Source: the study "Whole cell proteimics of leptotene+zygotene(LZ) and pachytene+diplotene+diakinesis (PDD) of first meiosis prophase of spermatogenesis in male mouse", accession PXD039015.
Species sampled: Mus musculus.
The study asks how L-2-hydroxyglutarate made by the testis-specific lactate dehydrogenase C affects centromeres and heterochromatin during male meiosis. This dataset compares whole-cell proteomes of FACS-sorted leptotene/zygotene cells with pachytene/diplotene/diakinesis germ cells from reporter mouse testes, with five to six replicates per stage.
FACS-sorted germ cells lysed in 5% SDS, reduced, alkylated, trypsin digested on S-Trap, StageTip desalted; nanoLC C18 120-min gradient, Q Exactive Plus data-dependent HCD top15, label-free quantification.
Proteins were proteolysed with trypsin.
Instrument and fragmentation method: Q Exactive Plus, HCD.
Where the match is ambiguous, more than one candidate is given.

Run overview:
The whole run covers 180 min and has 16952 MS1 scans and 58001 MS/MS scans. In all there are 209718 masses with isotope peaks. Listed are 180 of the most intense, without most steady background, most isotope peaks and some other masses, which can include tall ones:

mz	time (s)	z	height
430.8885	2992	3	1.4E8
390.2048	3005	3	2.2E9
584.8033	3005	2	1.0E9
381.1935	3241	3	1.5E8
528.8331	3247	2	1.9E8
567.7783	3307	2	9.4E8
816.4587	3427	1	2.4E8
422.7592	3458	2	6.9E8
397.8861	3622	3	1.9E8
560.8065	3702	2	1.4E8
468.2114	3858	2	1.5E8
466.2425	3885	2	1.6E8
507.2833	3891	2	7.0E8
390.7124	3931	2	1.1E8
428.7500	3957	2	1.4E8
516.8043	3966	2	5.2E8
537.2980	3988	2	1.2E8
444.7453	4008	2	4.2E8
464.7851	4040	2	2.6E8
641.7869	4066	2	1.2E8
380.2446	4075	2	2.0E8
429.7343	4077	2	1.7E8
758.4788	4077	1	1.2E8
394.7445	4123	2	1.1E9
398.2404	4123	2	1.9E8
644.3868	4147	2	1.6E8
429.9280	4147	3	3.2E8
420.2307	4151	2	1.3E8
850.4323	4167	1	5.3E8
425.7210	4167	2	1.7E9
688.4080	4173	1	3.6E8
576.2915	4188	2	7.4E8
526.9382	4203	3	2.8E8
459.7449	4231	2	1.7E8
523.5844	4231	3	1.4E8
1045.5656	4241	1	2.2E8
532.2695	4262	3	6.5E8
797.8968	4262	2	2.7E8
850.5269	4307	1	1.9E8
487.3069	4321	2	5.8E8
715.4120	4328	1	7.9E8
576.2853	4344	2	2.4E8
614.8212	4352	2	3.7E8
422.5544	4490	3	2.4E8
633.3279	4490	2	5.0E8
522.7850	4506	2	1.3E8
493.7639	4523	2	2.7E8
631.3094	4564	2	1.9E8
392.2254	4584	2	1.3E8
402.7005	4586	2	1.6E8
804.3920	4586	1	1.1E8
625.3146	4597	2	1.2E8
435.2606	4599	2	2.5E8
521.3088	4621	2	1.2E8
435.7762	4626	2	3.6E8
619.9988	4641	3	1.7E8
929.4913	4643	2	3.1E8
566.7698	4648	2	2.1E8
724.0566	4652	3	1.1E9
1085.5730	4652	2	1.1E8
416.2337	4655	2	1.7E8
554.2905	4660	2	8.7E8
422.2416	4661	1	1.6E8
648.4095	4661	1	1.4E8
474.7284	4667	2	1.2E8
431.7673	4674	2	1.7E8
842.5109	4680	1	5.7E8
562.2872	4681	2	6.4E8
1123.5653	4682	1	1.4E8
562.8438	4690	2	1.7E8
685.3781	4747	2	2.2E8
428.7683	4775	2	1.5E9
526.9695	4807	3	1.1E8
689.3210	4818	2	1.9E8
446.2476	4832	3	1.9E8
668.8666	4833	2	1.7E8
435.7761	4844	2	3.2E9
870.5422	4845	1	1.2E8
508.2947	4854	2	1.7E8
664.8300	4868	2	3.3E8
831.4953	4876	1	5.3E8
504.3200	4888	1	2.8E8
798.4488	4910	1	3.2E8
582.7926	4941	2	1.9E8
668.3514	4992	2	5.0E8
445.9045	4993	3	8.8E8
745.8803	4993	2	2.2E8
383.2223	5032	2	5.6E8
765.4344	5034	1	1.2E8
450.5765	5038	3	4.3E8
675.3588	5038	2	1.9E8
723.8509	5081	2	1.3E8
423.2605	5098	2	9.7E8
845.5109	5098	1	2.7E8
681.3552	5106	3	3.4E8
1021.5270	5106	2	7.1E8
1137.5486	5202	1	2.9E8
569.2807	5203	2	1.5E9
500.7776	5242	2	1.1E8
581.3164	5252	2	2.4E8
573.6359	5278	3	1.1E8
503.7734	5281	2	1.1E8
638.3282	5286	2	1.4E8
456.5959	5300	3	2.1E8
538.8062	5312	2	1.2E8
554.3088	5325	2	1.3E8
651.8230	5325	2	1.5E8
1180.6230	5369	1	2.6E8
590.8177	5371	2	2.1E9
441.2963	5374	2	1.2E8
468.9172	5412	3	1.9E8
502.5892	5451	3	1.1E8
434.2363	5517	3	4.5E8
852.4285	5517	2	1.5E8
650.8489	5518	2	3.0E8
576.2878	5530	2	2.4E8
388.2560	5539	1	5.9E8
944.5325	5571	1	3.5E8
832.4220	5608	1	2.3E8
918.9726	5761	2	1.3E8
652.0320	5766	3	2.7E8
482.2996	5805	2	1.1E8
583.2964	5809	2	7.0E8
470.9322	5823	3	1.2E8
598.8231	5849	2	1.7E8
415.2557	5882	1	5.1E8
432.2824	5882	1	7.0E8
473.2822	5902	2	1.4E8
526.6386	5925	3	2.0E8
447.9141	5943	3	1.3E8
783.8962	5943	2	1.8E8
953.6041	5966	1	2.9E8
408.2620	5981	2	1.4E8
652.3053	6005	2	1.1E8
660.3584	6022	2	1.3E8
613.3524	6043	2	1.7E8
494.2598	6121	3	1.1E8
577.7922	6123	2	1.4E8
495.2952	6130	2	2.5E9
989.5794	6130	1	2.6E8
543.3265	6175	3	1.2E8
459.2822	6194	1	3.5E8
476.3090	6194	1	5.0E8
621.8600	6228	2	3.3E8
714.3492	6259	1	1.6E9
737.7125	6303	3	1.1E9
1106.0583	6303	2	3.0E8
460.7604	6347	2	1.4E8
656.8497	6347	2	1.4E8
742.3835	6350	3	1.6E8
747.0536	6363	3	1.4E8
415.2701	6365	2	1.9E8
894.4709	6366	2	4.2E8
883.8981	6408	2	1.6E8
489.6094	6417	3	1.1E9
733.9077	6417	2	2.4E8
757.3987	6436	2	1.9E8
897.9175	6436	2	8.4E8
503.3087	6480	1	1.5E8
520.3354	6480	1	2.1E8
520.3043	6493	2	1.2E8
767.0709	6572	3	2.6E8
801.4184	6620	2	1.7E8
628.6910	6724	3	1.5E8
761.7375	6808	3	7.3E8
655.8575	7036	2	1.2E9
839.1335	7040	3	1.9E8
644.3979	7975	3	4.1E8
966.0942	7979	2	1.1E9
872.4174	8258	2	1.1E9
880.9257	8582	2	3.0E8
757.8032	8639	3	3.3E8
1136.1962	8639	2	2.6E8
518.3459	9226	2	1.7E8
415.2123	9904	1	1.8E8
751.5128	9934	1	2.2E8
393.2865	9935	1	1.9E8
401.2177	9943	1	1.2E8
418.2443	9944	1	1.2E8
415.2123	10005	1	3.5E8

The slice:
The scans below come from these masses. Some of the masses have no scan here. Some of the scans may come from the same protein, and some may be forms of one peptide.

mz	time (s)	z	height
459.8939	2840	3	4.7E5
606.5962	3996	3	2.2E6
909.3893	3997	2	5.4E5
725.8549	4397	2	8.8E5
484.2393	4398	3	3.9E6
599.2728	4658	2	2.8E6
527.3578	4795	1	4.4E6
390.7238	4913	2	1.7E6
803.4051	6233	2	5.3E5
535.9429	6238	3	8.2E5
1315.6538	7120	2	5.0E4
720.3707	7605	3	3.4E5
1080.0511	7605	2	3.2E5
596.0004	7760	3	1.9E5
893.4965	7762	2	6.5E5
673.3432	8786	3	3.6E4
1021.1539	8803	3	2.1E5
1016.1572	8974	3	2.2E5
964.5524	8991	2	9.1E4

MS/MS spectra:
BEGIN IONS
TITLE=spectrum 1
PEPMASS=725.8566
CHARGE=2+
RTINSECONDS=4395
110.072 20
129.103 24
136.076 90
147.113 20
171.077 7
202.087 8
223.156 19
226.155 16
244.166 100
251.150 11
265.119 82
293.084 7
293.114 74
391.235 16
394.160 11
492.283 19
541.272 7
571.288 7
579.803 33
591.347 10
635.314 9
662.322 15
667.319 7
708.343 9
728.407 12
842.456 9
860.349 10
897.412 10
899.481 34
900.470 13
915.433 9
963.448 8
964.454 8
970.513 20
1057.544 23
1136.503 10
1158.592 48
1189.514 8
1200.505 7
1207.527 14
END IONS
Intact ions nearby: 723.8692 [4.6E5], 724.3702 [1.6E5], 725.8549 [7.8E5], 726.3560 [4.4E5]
Peptide: YETSAGNHVTFPK [99%]
From: Serine/threonine-protein kinase 31 (Stk31, Q99MW1)
Peak identities: {"147.113": "y1", "244.166": "y2", "391.235": "y3", "492.283": "y4", "591.347": "y5", "728.407": "y6", "842.456": "y7", "899.481": "y8", "970.513": "y9", "1057.544": "y10", "1158.592": "y11", "579.803": "y11^2", "293.114": "b2", "394.160": "b3", "860.349": "b8", "1207.527": "b11", "129.103": "y1-H2O", "226.155": "y2-H2O", "571.288": "y11-NH3^2", "635.314": "y12-H2O^2", "1189.514": "b11-H2O", "265.119": "a2", "110.072": "imm(H)", "136.076": "imm(Y)"}

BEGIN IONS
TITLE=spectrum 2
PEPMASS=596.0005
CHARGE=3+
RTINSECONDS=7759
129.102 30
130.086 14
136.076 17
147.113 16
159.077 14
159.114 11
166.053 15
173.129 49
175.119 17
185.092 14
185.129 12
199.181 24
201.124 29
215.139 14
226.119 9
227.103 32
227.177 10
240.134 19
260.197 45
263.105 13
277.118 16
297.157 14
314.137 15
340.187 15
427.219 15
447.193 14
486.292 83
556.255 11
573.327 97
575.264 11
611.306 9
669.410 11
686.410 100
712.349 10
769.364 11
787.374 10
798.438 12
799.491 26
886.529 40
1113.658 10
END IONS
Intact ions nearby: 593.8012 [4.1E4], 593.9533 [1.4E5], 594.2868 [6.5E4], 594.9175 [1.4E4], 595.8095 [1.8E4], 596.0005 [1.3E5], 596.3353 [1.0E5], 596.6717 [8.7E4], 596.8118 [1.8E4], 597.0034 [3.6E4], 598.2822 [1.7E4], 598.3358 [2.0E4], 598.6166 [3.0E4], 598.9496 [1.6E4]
Peptide: ASVNAMVGGLSLLSPELK [99%]
From: Serine/threonine-protein kinase 31 (Stk31, Q99MW1)
Peak identities: {"147.113": "y1", "260.197": "y2", "486.292": "y4", "573.327": "y5", "686.410": "y6", "799.491": "y7", "886.529": "y8", "1113.658": "y11", "159.077": "b2", "787.374": "b9", "129.102": "y1-H2O", "130.086": "y1-NH3", "240.134": "b3-H2O", "556.255": "b6-H2O", "712.349": "b8-H2O", "769.364": "b9-H2O", "173.129": "LS-CO internal", "185.092": "SP internal", "199.181": "LL-CO internal", "201.124": "LS internal", "227.103": "PE internal", "227.177": "LL internal", "314.137": "SPE internal", "340.187": "PEL internal", "427.219": "LSPE internal"}

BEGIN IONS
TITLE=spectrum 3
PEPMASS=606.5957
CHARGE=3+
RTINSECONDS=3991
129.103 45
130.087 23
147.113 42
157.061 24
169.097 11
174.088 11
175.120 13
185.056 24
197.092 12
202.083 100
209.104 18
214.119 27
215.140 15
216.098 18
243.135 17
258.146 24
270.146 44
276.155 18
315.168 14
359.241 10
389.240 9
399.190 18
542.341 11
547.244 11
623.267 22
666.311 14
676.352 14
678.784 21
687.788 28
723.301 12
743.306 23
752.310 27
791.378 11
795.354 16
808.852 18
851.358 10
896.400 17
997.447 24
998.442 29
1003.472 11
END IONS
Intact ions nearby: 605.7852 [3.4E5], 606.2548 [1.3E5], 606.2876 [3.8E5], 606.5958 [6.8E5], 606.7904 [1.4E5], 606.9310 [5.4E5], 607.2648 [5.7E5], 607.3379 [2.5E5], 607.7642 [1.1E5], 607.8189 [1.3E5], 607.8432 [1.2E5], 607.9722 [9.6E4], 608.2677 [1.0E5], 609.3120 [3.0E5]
Peptide: SNLEESDDHDGTEIEK [99%]
From: Serine/threonine-protein kinase 31 (Stk31, Q99MW1)
Peak identities: {"147.113": "y1", "276.155": "y2", "389.240": "y3", "676.352": "y6", "791.378": "y7", "623.267": "y11^2", "687.788": "y12^2", "752.310": "y13^2", "808.852": "y14^2", "202.083": "b2", "315.168": "b3", "129.103": "y1-H2O", "130.087": "y1-NH3", "258.146": "y2-H2O", "678.784": "y12-H2O^2", "743.306": "y13-H2O^2", "185.056": "b2-NH3", "174.088": "a2", "215.140": "LE-CO internal", "243.135": "LE internal"}

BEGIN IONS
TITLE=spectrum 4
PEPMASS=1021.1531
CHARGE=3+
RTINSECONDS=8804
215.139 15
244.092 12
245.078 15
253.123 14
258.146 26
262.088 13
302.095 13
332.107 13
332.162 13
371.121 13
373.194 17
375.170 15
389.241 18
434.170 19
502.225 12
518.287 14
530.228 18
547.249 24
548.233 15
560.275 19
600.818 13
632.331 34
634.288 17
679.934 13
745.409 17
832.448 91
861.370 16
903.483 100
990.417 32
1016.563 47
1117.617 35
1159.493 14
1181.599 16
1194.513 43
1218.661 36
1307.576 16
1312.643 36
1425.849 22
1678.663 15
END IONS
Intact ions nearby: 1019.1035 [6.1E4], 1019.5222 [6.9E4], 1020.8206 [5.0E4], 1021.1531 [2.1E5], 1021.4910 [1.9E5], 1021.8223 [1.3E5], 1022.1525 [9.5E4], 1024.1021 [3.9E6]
Peptide: FGNDLSDAM(ox)QVLDEGSFTTLASLNELEK isolated at M+1 [99%]
From: Serine/threonine-protein kinase 31 (Stk31, Q99MW1)
Peak identities: {"389.241": "y3", "518.287": "y4", "632.331": "y5", "745.409": "y6", "832.448": "y7", "903.483": "y8", "1016.563": "y9", "1117.617": "y10", "1218.661": "y11", "434.170": "b4", "547.249": "b5", "634.288": "b6", "1194.513": "b11", "1307.576": "b12", "258.146": "y2-H2O", "600.818": "y11-H2O^2", "530.228": "b5-NH3", "1678.663": "b16-NH3", "215.139": "TL internal", "244.092": "NE internal", "245.078": "DE internal", "375.170": "M(ox)QV internal"}

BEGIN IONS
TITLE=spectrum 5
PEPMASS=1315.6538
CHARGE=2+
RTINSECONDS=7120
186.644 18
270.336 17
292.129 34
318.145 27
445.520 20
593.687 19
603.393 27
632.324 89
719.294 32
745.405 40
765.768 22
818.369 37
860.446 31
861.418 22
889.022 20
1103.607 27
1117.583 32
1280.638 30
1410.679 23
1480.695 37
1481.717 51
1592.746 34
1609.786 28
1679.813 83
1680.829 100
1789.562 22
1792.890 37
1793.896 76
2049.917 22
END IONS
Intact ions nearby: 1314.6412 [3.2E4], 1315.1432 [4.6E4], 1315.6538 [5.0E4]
Peptide: ATYQDGTVIAQAEYGTVDIGEEVAK isolated at M+2 [90%]
From: Serine/threonine-protein kinase 31 (Stk31, Q99MW1)
Peak identities: {"632.324": "y6", "745.405": "y7", "860.446": "y8", "1117.583": "y11", "1280.638": "y12", "1480.695": "y14", "1679.813": "y16", "1792.890": "y17", "318.145": "b3-H2O", "719.294": "b7-H2O", "818.369": "b8-H2O", "292.129": "YQ internal", "1680.829": "y16 13C", "1793.896": "y17 13C"}

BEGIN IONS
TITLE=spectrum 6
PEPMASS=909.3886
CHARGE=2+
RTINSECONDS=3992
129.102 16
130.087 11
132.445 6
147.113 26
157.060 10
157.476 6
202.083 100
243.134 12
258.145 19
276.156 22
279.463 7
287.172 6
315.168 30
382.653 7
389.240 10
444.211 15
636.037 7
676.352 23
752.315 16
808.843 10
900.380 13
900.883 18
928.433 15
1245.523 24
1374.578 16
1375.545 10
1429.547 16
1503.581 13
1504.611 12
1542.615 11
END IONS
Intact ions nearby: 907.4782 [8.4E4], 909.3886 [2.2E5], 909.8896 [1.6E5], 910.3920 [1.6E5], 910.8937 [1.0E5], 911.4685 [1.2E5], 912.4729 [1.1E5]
Same neutral mass as scan 3, in a different charge state and at about the same time. The peaks in common include that scan's b2, b3, y1, y2, y3, y6, y13^2 and y14^2.
Peptide: SNLEESDDHDGTEIEK [99%]
From: Serine/threonine-protein kinase 31 (Stk31, Q99MW1)
Peak identities: {"147.113": "y1", "276.156": "y2", "389.240": "y3", "676.352": "y6", "928.433": "y8", "1245.523": "y11", "1374.578": "y12", "1503.581": "y13", "752.315": "y13^2", "808.843": "y14^2", "202.083": "b2", "315.168": "b3", "444.211": "b4", "1429.547": "b13", "1542.615": "b14", "129.102": "y1-H2O", "130.087": "y1-NH3", "258.145": "y2-H2O", "287.172": "a3", "900.380": "parent-H2O^2", "900.883": "parent-NH3^2", "243.134": "LE internal"}

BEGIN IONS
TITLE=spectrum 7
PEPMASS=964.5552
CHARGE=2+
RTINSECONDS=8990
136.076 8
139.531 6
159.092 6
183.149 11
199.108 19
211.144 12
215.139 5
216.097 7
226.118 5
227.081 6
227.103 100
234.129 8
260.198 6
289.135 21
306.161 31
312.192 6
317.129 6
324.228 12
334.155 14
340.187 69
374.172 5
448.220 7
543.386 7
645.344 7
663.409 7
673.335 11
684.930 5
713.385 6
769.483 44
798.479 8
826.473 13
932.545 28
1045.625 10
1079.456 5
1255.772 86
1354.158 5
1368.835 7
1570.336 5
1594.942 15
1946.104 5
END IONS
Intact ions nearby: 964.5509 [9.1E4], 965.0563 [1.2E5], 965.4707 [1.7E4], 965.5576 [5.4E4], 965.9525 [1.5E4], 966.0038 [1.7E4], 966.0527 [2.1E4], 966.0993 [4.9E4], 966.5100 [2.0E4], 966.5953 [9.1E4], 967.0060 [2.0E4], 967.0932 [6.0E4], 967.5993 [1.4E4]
Peptide: WFPELPLLYPEIGLLK [99%]
From: Serine/threonine-protein kinase 31 (Stk31, Q99MW1)
Peak identities: {"260.198": "y2", "543.386": "y5", "769.483": "y7", "932.545": "y8", "1045.625": "y9", "1255.772": "y11", "1368.835": "y12", "684.930": "y12^2", "1594.942": "y14", "334.155": "b2", "673.335": "b5", "306.161": "a2", "645.344": "a5", "183.149": "LP-CO internal", "199.108": "PE-CO internal", "211.144": "LP internal", "227.103": "PE internal", "324.228": "LPL internal", "340.187": "PEL internal", "374.172": "FPE internal", "663.409": "PELPLL internal", "713.385": "PLLYPE internal", "136.076": "imm(Y)", "159.092": "imm(W)"}

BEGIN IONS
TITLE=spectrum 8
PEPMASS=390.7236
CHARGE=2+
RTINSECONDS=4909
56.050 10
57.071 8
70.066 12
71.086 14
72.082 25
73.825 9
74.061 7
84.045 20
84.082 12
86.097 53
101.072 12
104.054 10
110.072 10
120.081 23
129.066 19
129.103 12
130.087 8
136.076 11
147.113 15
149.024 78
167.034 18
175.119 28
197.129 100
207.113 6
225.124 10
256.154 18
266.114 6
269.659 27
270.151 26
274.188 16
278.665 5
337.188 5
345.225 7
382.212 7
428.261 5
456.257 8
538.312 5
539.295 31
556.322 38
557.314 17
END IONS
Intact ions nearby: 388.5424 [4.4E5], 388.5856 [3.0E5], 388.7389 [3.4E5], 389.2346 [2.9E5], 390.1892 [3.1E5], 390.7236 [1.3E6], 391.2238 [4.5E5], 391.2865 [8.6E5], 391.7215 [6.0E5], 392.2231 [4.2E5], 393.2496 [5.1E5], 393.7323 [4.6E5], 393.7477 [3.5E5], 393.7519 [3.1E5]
Peptide: QLAPSHK [65%]; alternatively something unlisted [35%]
From: Lipopolysaccharide-responsive and beige-like anchor protein (Lrba, Q9ESE1), if the peptide is right
Peak identities: {"147.113": "y1", "539.295": "y5", "270.151": "y5^2", "129.103": "y1-H2O", "130.087": "y1-NH3", "225.124": "b2-NH3", "101.072": "a1", "382.212": "parent-NH3^2", "70.066": "imm(P)", "84.045": "imm(Q-NH3)", "84.082": "imm(K-NH3)", "86.097": "imm(L/I)", "110.072": "imm(H)"}

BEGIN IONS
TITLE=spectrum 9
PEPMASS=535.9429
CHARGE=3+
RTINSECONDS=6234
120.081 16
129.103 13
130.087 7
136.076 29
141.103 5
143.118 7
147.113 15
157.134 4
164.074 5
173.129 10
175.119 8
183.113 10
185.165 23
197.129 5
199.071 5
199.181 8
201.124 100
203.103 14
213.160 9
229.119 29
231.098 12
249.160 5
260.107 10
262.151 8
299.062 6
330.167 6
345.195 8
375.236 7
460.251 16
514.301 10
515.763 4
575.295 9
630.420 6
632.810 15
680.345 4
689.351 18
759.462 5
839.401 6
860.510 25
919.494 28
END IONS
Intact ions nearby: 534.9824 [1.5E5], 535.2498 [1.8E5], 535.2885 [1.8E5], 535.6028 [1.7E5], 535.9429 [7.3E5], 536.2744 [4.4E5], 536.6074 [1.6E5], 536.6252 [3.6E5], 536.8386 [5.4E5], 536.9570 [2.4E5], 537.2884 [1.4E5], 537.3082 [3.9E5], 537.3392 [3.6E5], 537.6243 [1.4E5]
Peptide: DLLDTEPMKELSSK [90%]
From: Serine/threonine-protein kinase 31 (Stk31, Q99MW1)
Peak identities: {"147.113": "y1", "919.494": "y8", "460.251": "y8^2", "575.295": "y10^2", "632.810": "y11^2", "689.351": "y12^2", "229.119": "b2", "129.103": "y1-H2O", "130.087": "y1-NH3", "515.763": "y9-H2O^2", "680.345": "y12-H2O^2", "201.124": "a2", "203.103": "TE-CO internal", "231.098": "TE internal", "330.167": "LDT internal"}

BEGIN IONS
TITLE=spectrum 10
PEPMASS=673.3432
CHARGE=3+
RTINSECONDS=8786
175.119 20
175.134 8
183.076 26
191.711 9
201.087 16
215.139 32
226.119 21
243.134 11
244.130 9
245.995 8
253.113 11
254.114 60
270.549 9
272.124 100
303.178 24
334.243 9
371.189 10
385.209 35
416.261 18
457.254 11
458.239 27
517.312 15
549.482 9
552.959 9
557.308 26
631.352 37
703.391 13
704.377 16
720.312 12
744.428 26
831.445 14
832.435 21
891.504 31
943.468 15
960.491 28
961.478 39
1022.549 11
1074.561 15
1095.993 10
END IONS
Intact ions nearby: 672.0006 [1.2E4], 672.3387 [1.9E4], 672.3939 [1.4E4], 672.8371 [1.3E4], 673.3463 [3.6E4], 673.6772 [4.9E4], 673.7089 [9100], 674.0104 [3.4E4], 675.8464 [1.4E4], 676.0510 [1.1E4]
Peptide: EISNFEYLMFLNTIAGR [99%]
From: Lipopolysaccharide-responsive and beige-like anchor protein (Lrba, Q9ESE1) (or a close relative)
Peak identities: {"175.119": "y1", "303.178": "y3", "416.261": "y4", "517.312": "y5", "631.352": "y6", "744.428": "y7", "891.504": "y8", "1022.549": "y9", "243.134": "b2", "720.312": "b6", "215.139": "a2"}

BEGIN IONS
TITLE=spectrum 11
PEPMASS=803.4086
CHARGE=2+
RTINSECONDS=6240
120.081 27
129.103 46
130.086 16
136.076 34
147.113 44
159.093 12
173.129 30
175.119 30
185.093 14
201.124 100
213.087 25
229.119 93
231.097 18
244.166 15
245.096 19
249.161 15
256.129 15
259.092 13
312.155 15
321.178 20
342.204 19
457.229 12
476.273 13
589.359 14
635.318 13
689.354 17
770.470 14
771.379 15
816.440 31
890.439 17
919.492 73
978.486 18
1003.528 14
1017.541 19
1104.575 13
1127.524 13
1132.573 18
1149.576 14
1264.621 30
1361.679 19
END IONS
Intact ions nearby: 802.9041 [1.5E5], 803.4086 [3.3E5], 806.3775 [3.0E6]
The same neutral mass as scan 9, at another charge and at about the same time. The peaks in common include that scan's b2, y1, y8 and y12^2.
Peptide: DLLDTEPMKELSSK [90%]
From: Serine/threonine-protein kinase 31 (Stk31, Q99MW1)
Peak identities: {"147.113": "y1", "321.178": "y3", "919.492": "y8", "1149.576": "y10", "1264.621": "y11", "689.354": "y12^2", "229.119": "b2", "342.204": "b3", "457.229": "b4", "129.103": "y1-H2O", "130.086": "y1-NH3", "1132.573": "y10-NH3", "201.124": "a2", "213.087": "TE-H2O internal", "231.097": "TE internal"}

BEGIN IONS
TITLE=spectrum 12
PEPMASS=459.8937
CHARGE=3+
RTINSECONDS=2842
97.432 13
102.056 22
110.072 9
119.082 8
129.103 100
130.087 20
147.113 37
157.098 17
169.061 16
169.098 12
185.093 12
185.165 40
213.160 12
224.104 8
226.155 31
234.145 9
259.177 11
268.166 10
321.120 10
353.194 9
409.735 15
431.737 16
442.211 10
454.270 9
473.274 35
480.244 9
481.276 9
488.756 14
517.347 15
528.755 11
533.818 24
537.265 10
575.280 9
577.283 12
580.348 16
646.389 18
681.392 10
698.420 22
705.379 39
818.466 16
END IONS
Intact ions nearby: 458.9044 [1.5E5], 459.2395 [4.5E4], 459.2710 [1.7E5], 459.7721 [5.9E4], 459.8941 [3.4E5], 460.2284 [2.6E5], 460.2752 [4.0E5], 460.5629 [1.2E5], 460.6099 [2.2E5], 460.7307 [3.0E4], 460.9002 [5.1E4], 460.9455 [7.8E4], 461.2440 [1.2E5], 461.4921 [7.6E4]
Peptide: EGTNNSEETLRK [90%]
From: Serine/threonine-protein kinase 31 (Stk31, Q99MW1)
Peak identities: {"147.113": "y1", "517.347": "y4", "259.177": "y4^2", "646.389": "y5", "431.737": "y7^2", "488.756": "y8^2", "129.103": "y1-H2O", "130.087": "y1-NH3", "480.244": "y8-NH3^2", "537.265": "y9-NH3^2", "169.061": "b2-H2O", "102.056": "a1"}
Probable second peptide in the scan: SPKPAVTPKPSAAK, charge 3, m/z 460.28; its peaks: b2 185.093, y5 473.274, b5 481.276, b6 580.348, b7 681.392, y7 698.420

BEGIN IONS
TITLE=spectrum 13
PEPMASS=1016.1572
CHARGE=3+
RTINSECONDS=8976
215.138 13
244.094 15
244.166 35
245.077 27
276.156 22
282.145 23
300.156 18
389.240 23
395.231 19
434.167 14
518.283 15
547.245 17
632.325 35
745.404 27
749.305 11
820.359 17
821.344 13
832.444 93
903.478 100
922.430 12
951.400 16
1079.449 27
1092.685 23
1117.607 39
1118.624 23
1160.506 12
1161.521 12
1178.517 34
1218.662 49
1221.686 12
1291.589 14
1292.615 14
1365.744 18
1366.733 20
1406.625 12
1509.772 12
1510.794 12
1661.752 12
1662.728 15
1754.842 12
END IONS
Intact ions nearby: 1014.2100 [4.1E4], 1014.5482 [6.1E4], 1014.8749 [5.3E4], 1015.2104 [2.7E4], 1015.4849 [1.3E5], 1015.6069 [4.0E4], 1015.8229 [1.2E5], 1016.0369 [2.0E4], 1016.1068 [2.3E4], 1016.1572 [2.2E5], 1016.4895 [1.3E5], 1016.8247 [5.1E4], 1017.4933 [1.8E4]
Peptide: FGNDLSDAMQVLDEGSFTTLASLNELEK isolated at M+2 [99%]
From: Serine/threonine-protein kinase 31 (Stk31, Q99MW1)
Peak identities: {"276.156": "y2", "389.240": "y3", "518.283": "y4", "632.325": "y5", "745.404": "y6", "832.444": "y7", "903.478": "y8", "1117.607": "y10", "1218.662": "y11", "1365.744": "y12", "1509.772": "y14", "434.167": "b4", "547.245": "b5", "749.305": "b7", "820.359": "b8", "951.400": "b9", "1079.449": "b10", "1178.517": "b11", "1291.589": "b12", "1406.625": "b13", "1160.506": "b11-H2O", "215.138": "TL internal", "244.094": "NE internal", "245.077": "DE internal"}

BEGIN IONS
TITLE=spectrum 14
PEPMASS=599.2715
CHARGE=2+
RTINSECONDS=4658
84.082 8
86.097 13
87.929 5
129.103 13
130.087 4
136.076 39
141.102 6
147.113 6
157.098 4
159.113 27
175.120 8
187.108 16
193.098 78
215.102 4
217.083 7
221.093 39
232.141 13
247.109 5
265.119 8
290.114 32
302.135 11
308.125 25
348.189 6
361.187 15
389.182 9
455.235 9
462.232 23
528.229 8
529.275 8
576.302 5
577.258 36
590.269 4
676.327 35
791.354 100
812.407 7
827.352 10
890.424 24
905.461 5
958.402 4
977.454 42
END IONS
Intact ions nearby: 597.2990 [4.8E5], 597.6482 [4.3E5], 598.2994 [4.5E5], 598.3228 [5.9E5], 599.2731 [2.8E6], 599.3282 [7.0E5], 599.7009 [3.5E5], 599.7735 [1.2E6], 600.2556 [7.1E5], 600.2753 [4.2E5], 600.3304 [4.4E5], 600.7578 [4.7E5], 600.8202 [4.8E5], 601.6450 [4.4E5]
Peptide: GYSVDVDTEGR [90%]
From: Serine/threonine-protein kinase 31 (Stk31, Q99MW1)
Peak identities: {"175.120": "y1", "232.141": "y2", "361.187": "y3", "462.232": "y4", "577.258": "y5", "676.327": "y6", "791.354": "y7", "890.424": "y8", "977.454": "y9", "221.093": "b2", "308.125": "b3", "290.114": "b3-H2O", "389.182": "b4-H2O", "193.098": "a2", "590.269": "parent-H2O^2", "159.113": "SV-CO internal", "187.108": "SV internal", "215.102": "VD internal", "217.083": "DT internal", "302.135": "SVD internal", "136.076": "imm(Y)"}

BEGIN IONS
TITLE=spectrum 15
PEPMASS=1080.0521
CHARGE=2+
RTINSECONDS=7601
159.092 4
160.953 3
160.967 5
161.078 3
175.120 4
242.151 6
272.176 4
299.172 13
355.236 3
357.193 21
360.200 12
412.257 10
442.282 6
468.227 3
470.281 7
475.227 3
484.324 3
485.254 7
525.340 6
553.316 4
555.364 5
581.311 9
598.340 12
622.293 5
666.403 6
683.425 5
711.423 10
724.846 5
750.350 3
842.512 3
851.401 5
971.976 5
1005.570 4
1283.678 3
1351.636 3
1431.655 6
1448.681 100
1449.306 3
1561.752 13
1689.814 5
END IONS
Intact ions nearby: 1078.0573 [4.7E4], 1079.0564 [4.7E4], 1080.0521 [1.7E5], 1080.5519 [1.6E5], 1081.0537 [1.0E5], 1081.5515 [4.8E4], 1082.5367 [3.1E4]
Peptide: LWGLQIPSGQEVTQFDQGR [99%]
From: Serine/threonine-protein kinase 31 (Stk31, Q99MW1)
Peak identities: {"175.120": "y1", "360.200": "y3", "475.227": "y4", "622.293": "y5", "750.350": "y6", "851.401": "y7", "1351.636": "y12", "1448.681": "y13", "724.846": "y13^2", "1561.752": "y14", "1689.814": "y15", "357.193": "b3", "470.281": "b4", "598.340": "b5", "711.423": "b6", "1431.655": "y13-NH3", "581.311": "b5-NH3", "272.176": "a2", "442.282": "a4", "683.425": "a6", "242.151": "LQ internal", "299.172": "GLQ internal", "355.236": "LQI internal", "412.257": "GLQI internal", "485.254": "WGLQ internal", "159.092": "imm(W)"}

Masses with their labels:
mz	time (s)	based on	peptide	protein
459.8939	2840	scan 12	EGTNNSEETLRK	Stk31
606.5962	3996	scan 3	SNLEESDDHDGTEIEK	Stk31
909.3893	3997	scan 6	SNLEESDDHDGTEIEK	Stk31
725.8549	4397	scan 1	YETSAGNHVTFPK	Stk31
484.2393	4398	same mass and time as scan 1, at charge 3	YETSAGNHVTFPK	Stk31
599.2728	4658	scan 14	GYSVDVDTEGR	Stk31
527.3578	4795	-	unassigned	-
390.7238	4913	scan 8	QLAPSHK (uncertain)	Lrba, if the peptide is right
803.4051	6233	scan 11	DLLDTEPMKELSSK	Stk31
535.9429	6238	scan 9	DLLDTEPMKELSSK	Stk31
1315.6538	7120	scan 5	ATYQDGTVIAQAEYGTVDIGEEVAK isolated at M+2	Stk31
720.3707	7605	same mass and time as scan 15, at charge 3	LWGLQIPSGQEVTQFDQGR	Stk31
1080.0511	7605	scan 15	LWGLQIPSGQEVTQFDQGR	Stk31
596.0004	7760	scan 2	ASVNAMVGGLSLLSPELK	Stk31
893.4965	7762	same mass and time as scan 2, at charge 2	ASVNAMVGGLSLLSPELK	Stk31
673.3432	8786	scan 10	EISNFEYLMFLNTIAGR	Lrba (or a close relative)
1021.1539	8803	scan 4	FGNDLSDAM(ox)QVLDEGSFTTLASLNELEK isolated at M+1	Stk31
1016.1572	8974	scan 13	FGNDLSDAMQVLDEGSFTTLASLNELEK isolated at M+2	Stk31
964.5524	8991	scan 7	WFPELPLLYPEIGLLK	Stk31

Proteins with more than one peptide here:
- Scans 1, 2, 3, 4, 5, 6, 7, 9, 11, 12, 13, 14 and 15: 10 peptides of Serine/threonine-protein kinase 31 (Stk31, Q99MW1). These scans cover residues 145-163, 181-205, 269-281, 386-413, 487-498, 652-667, 700-715, 730-743, 760-770 and 884-901 of its 1018 residues.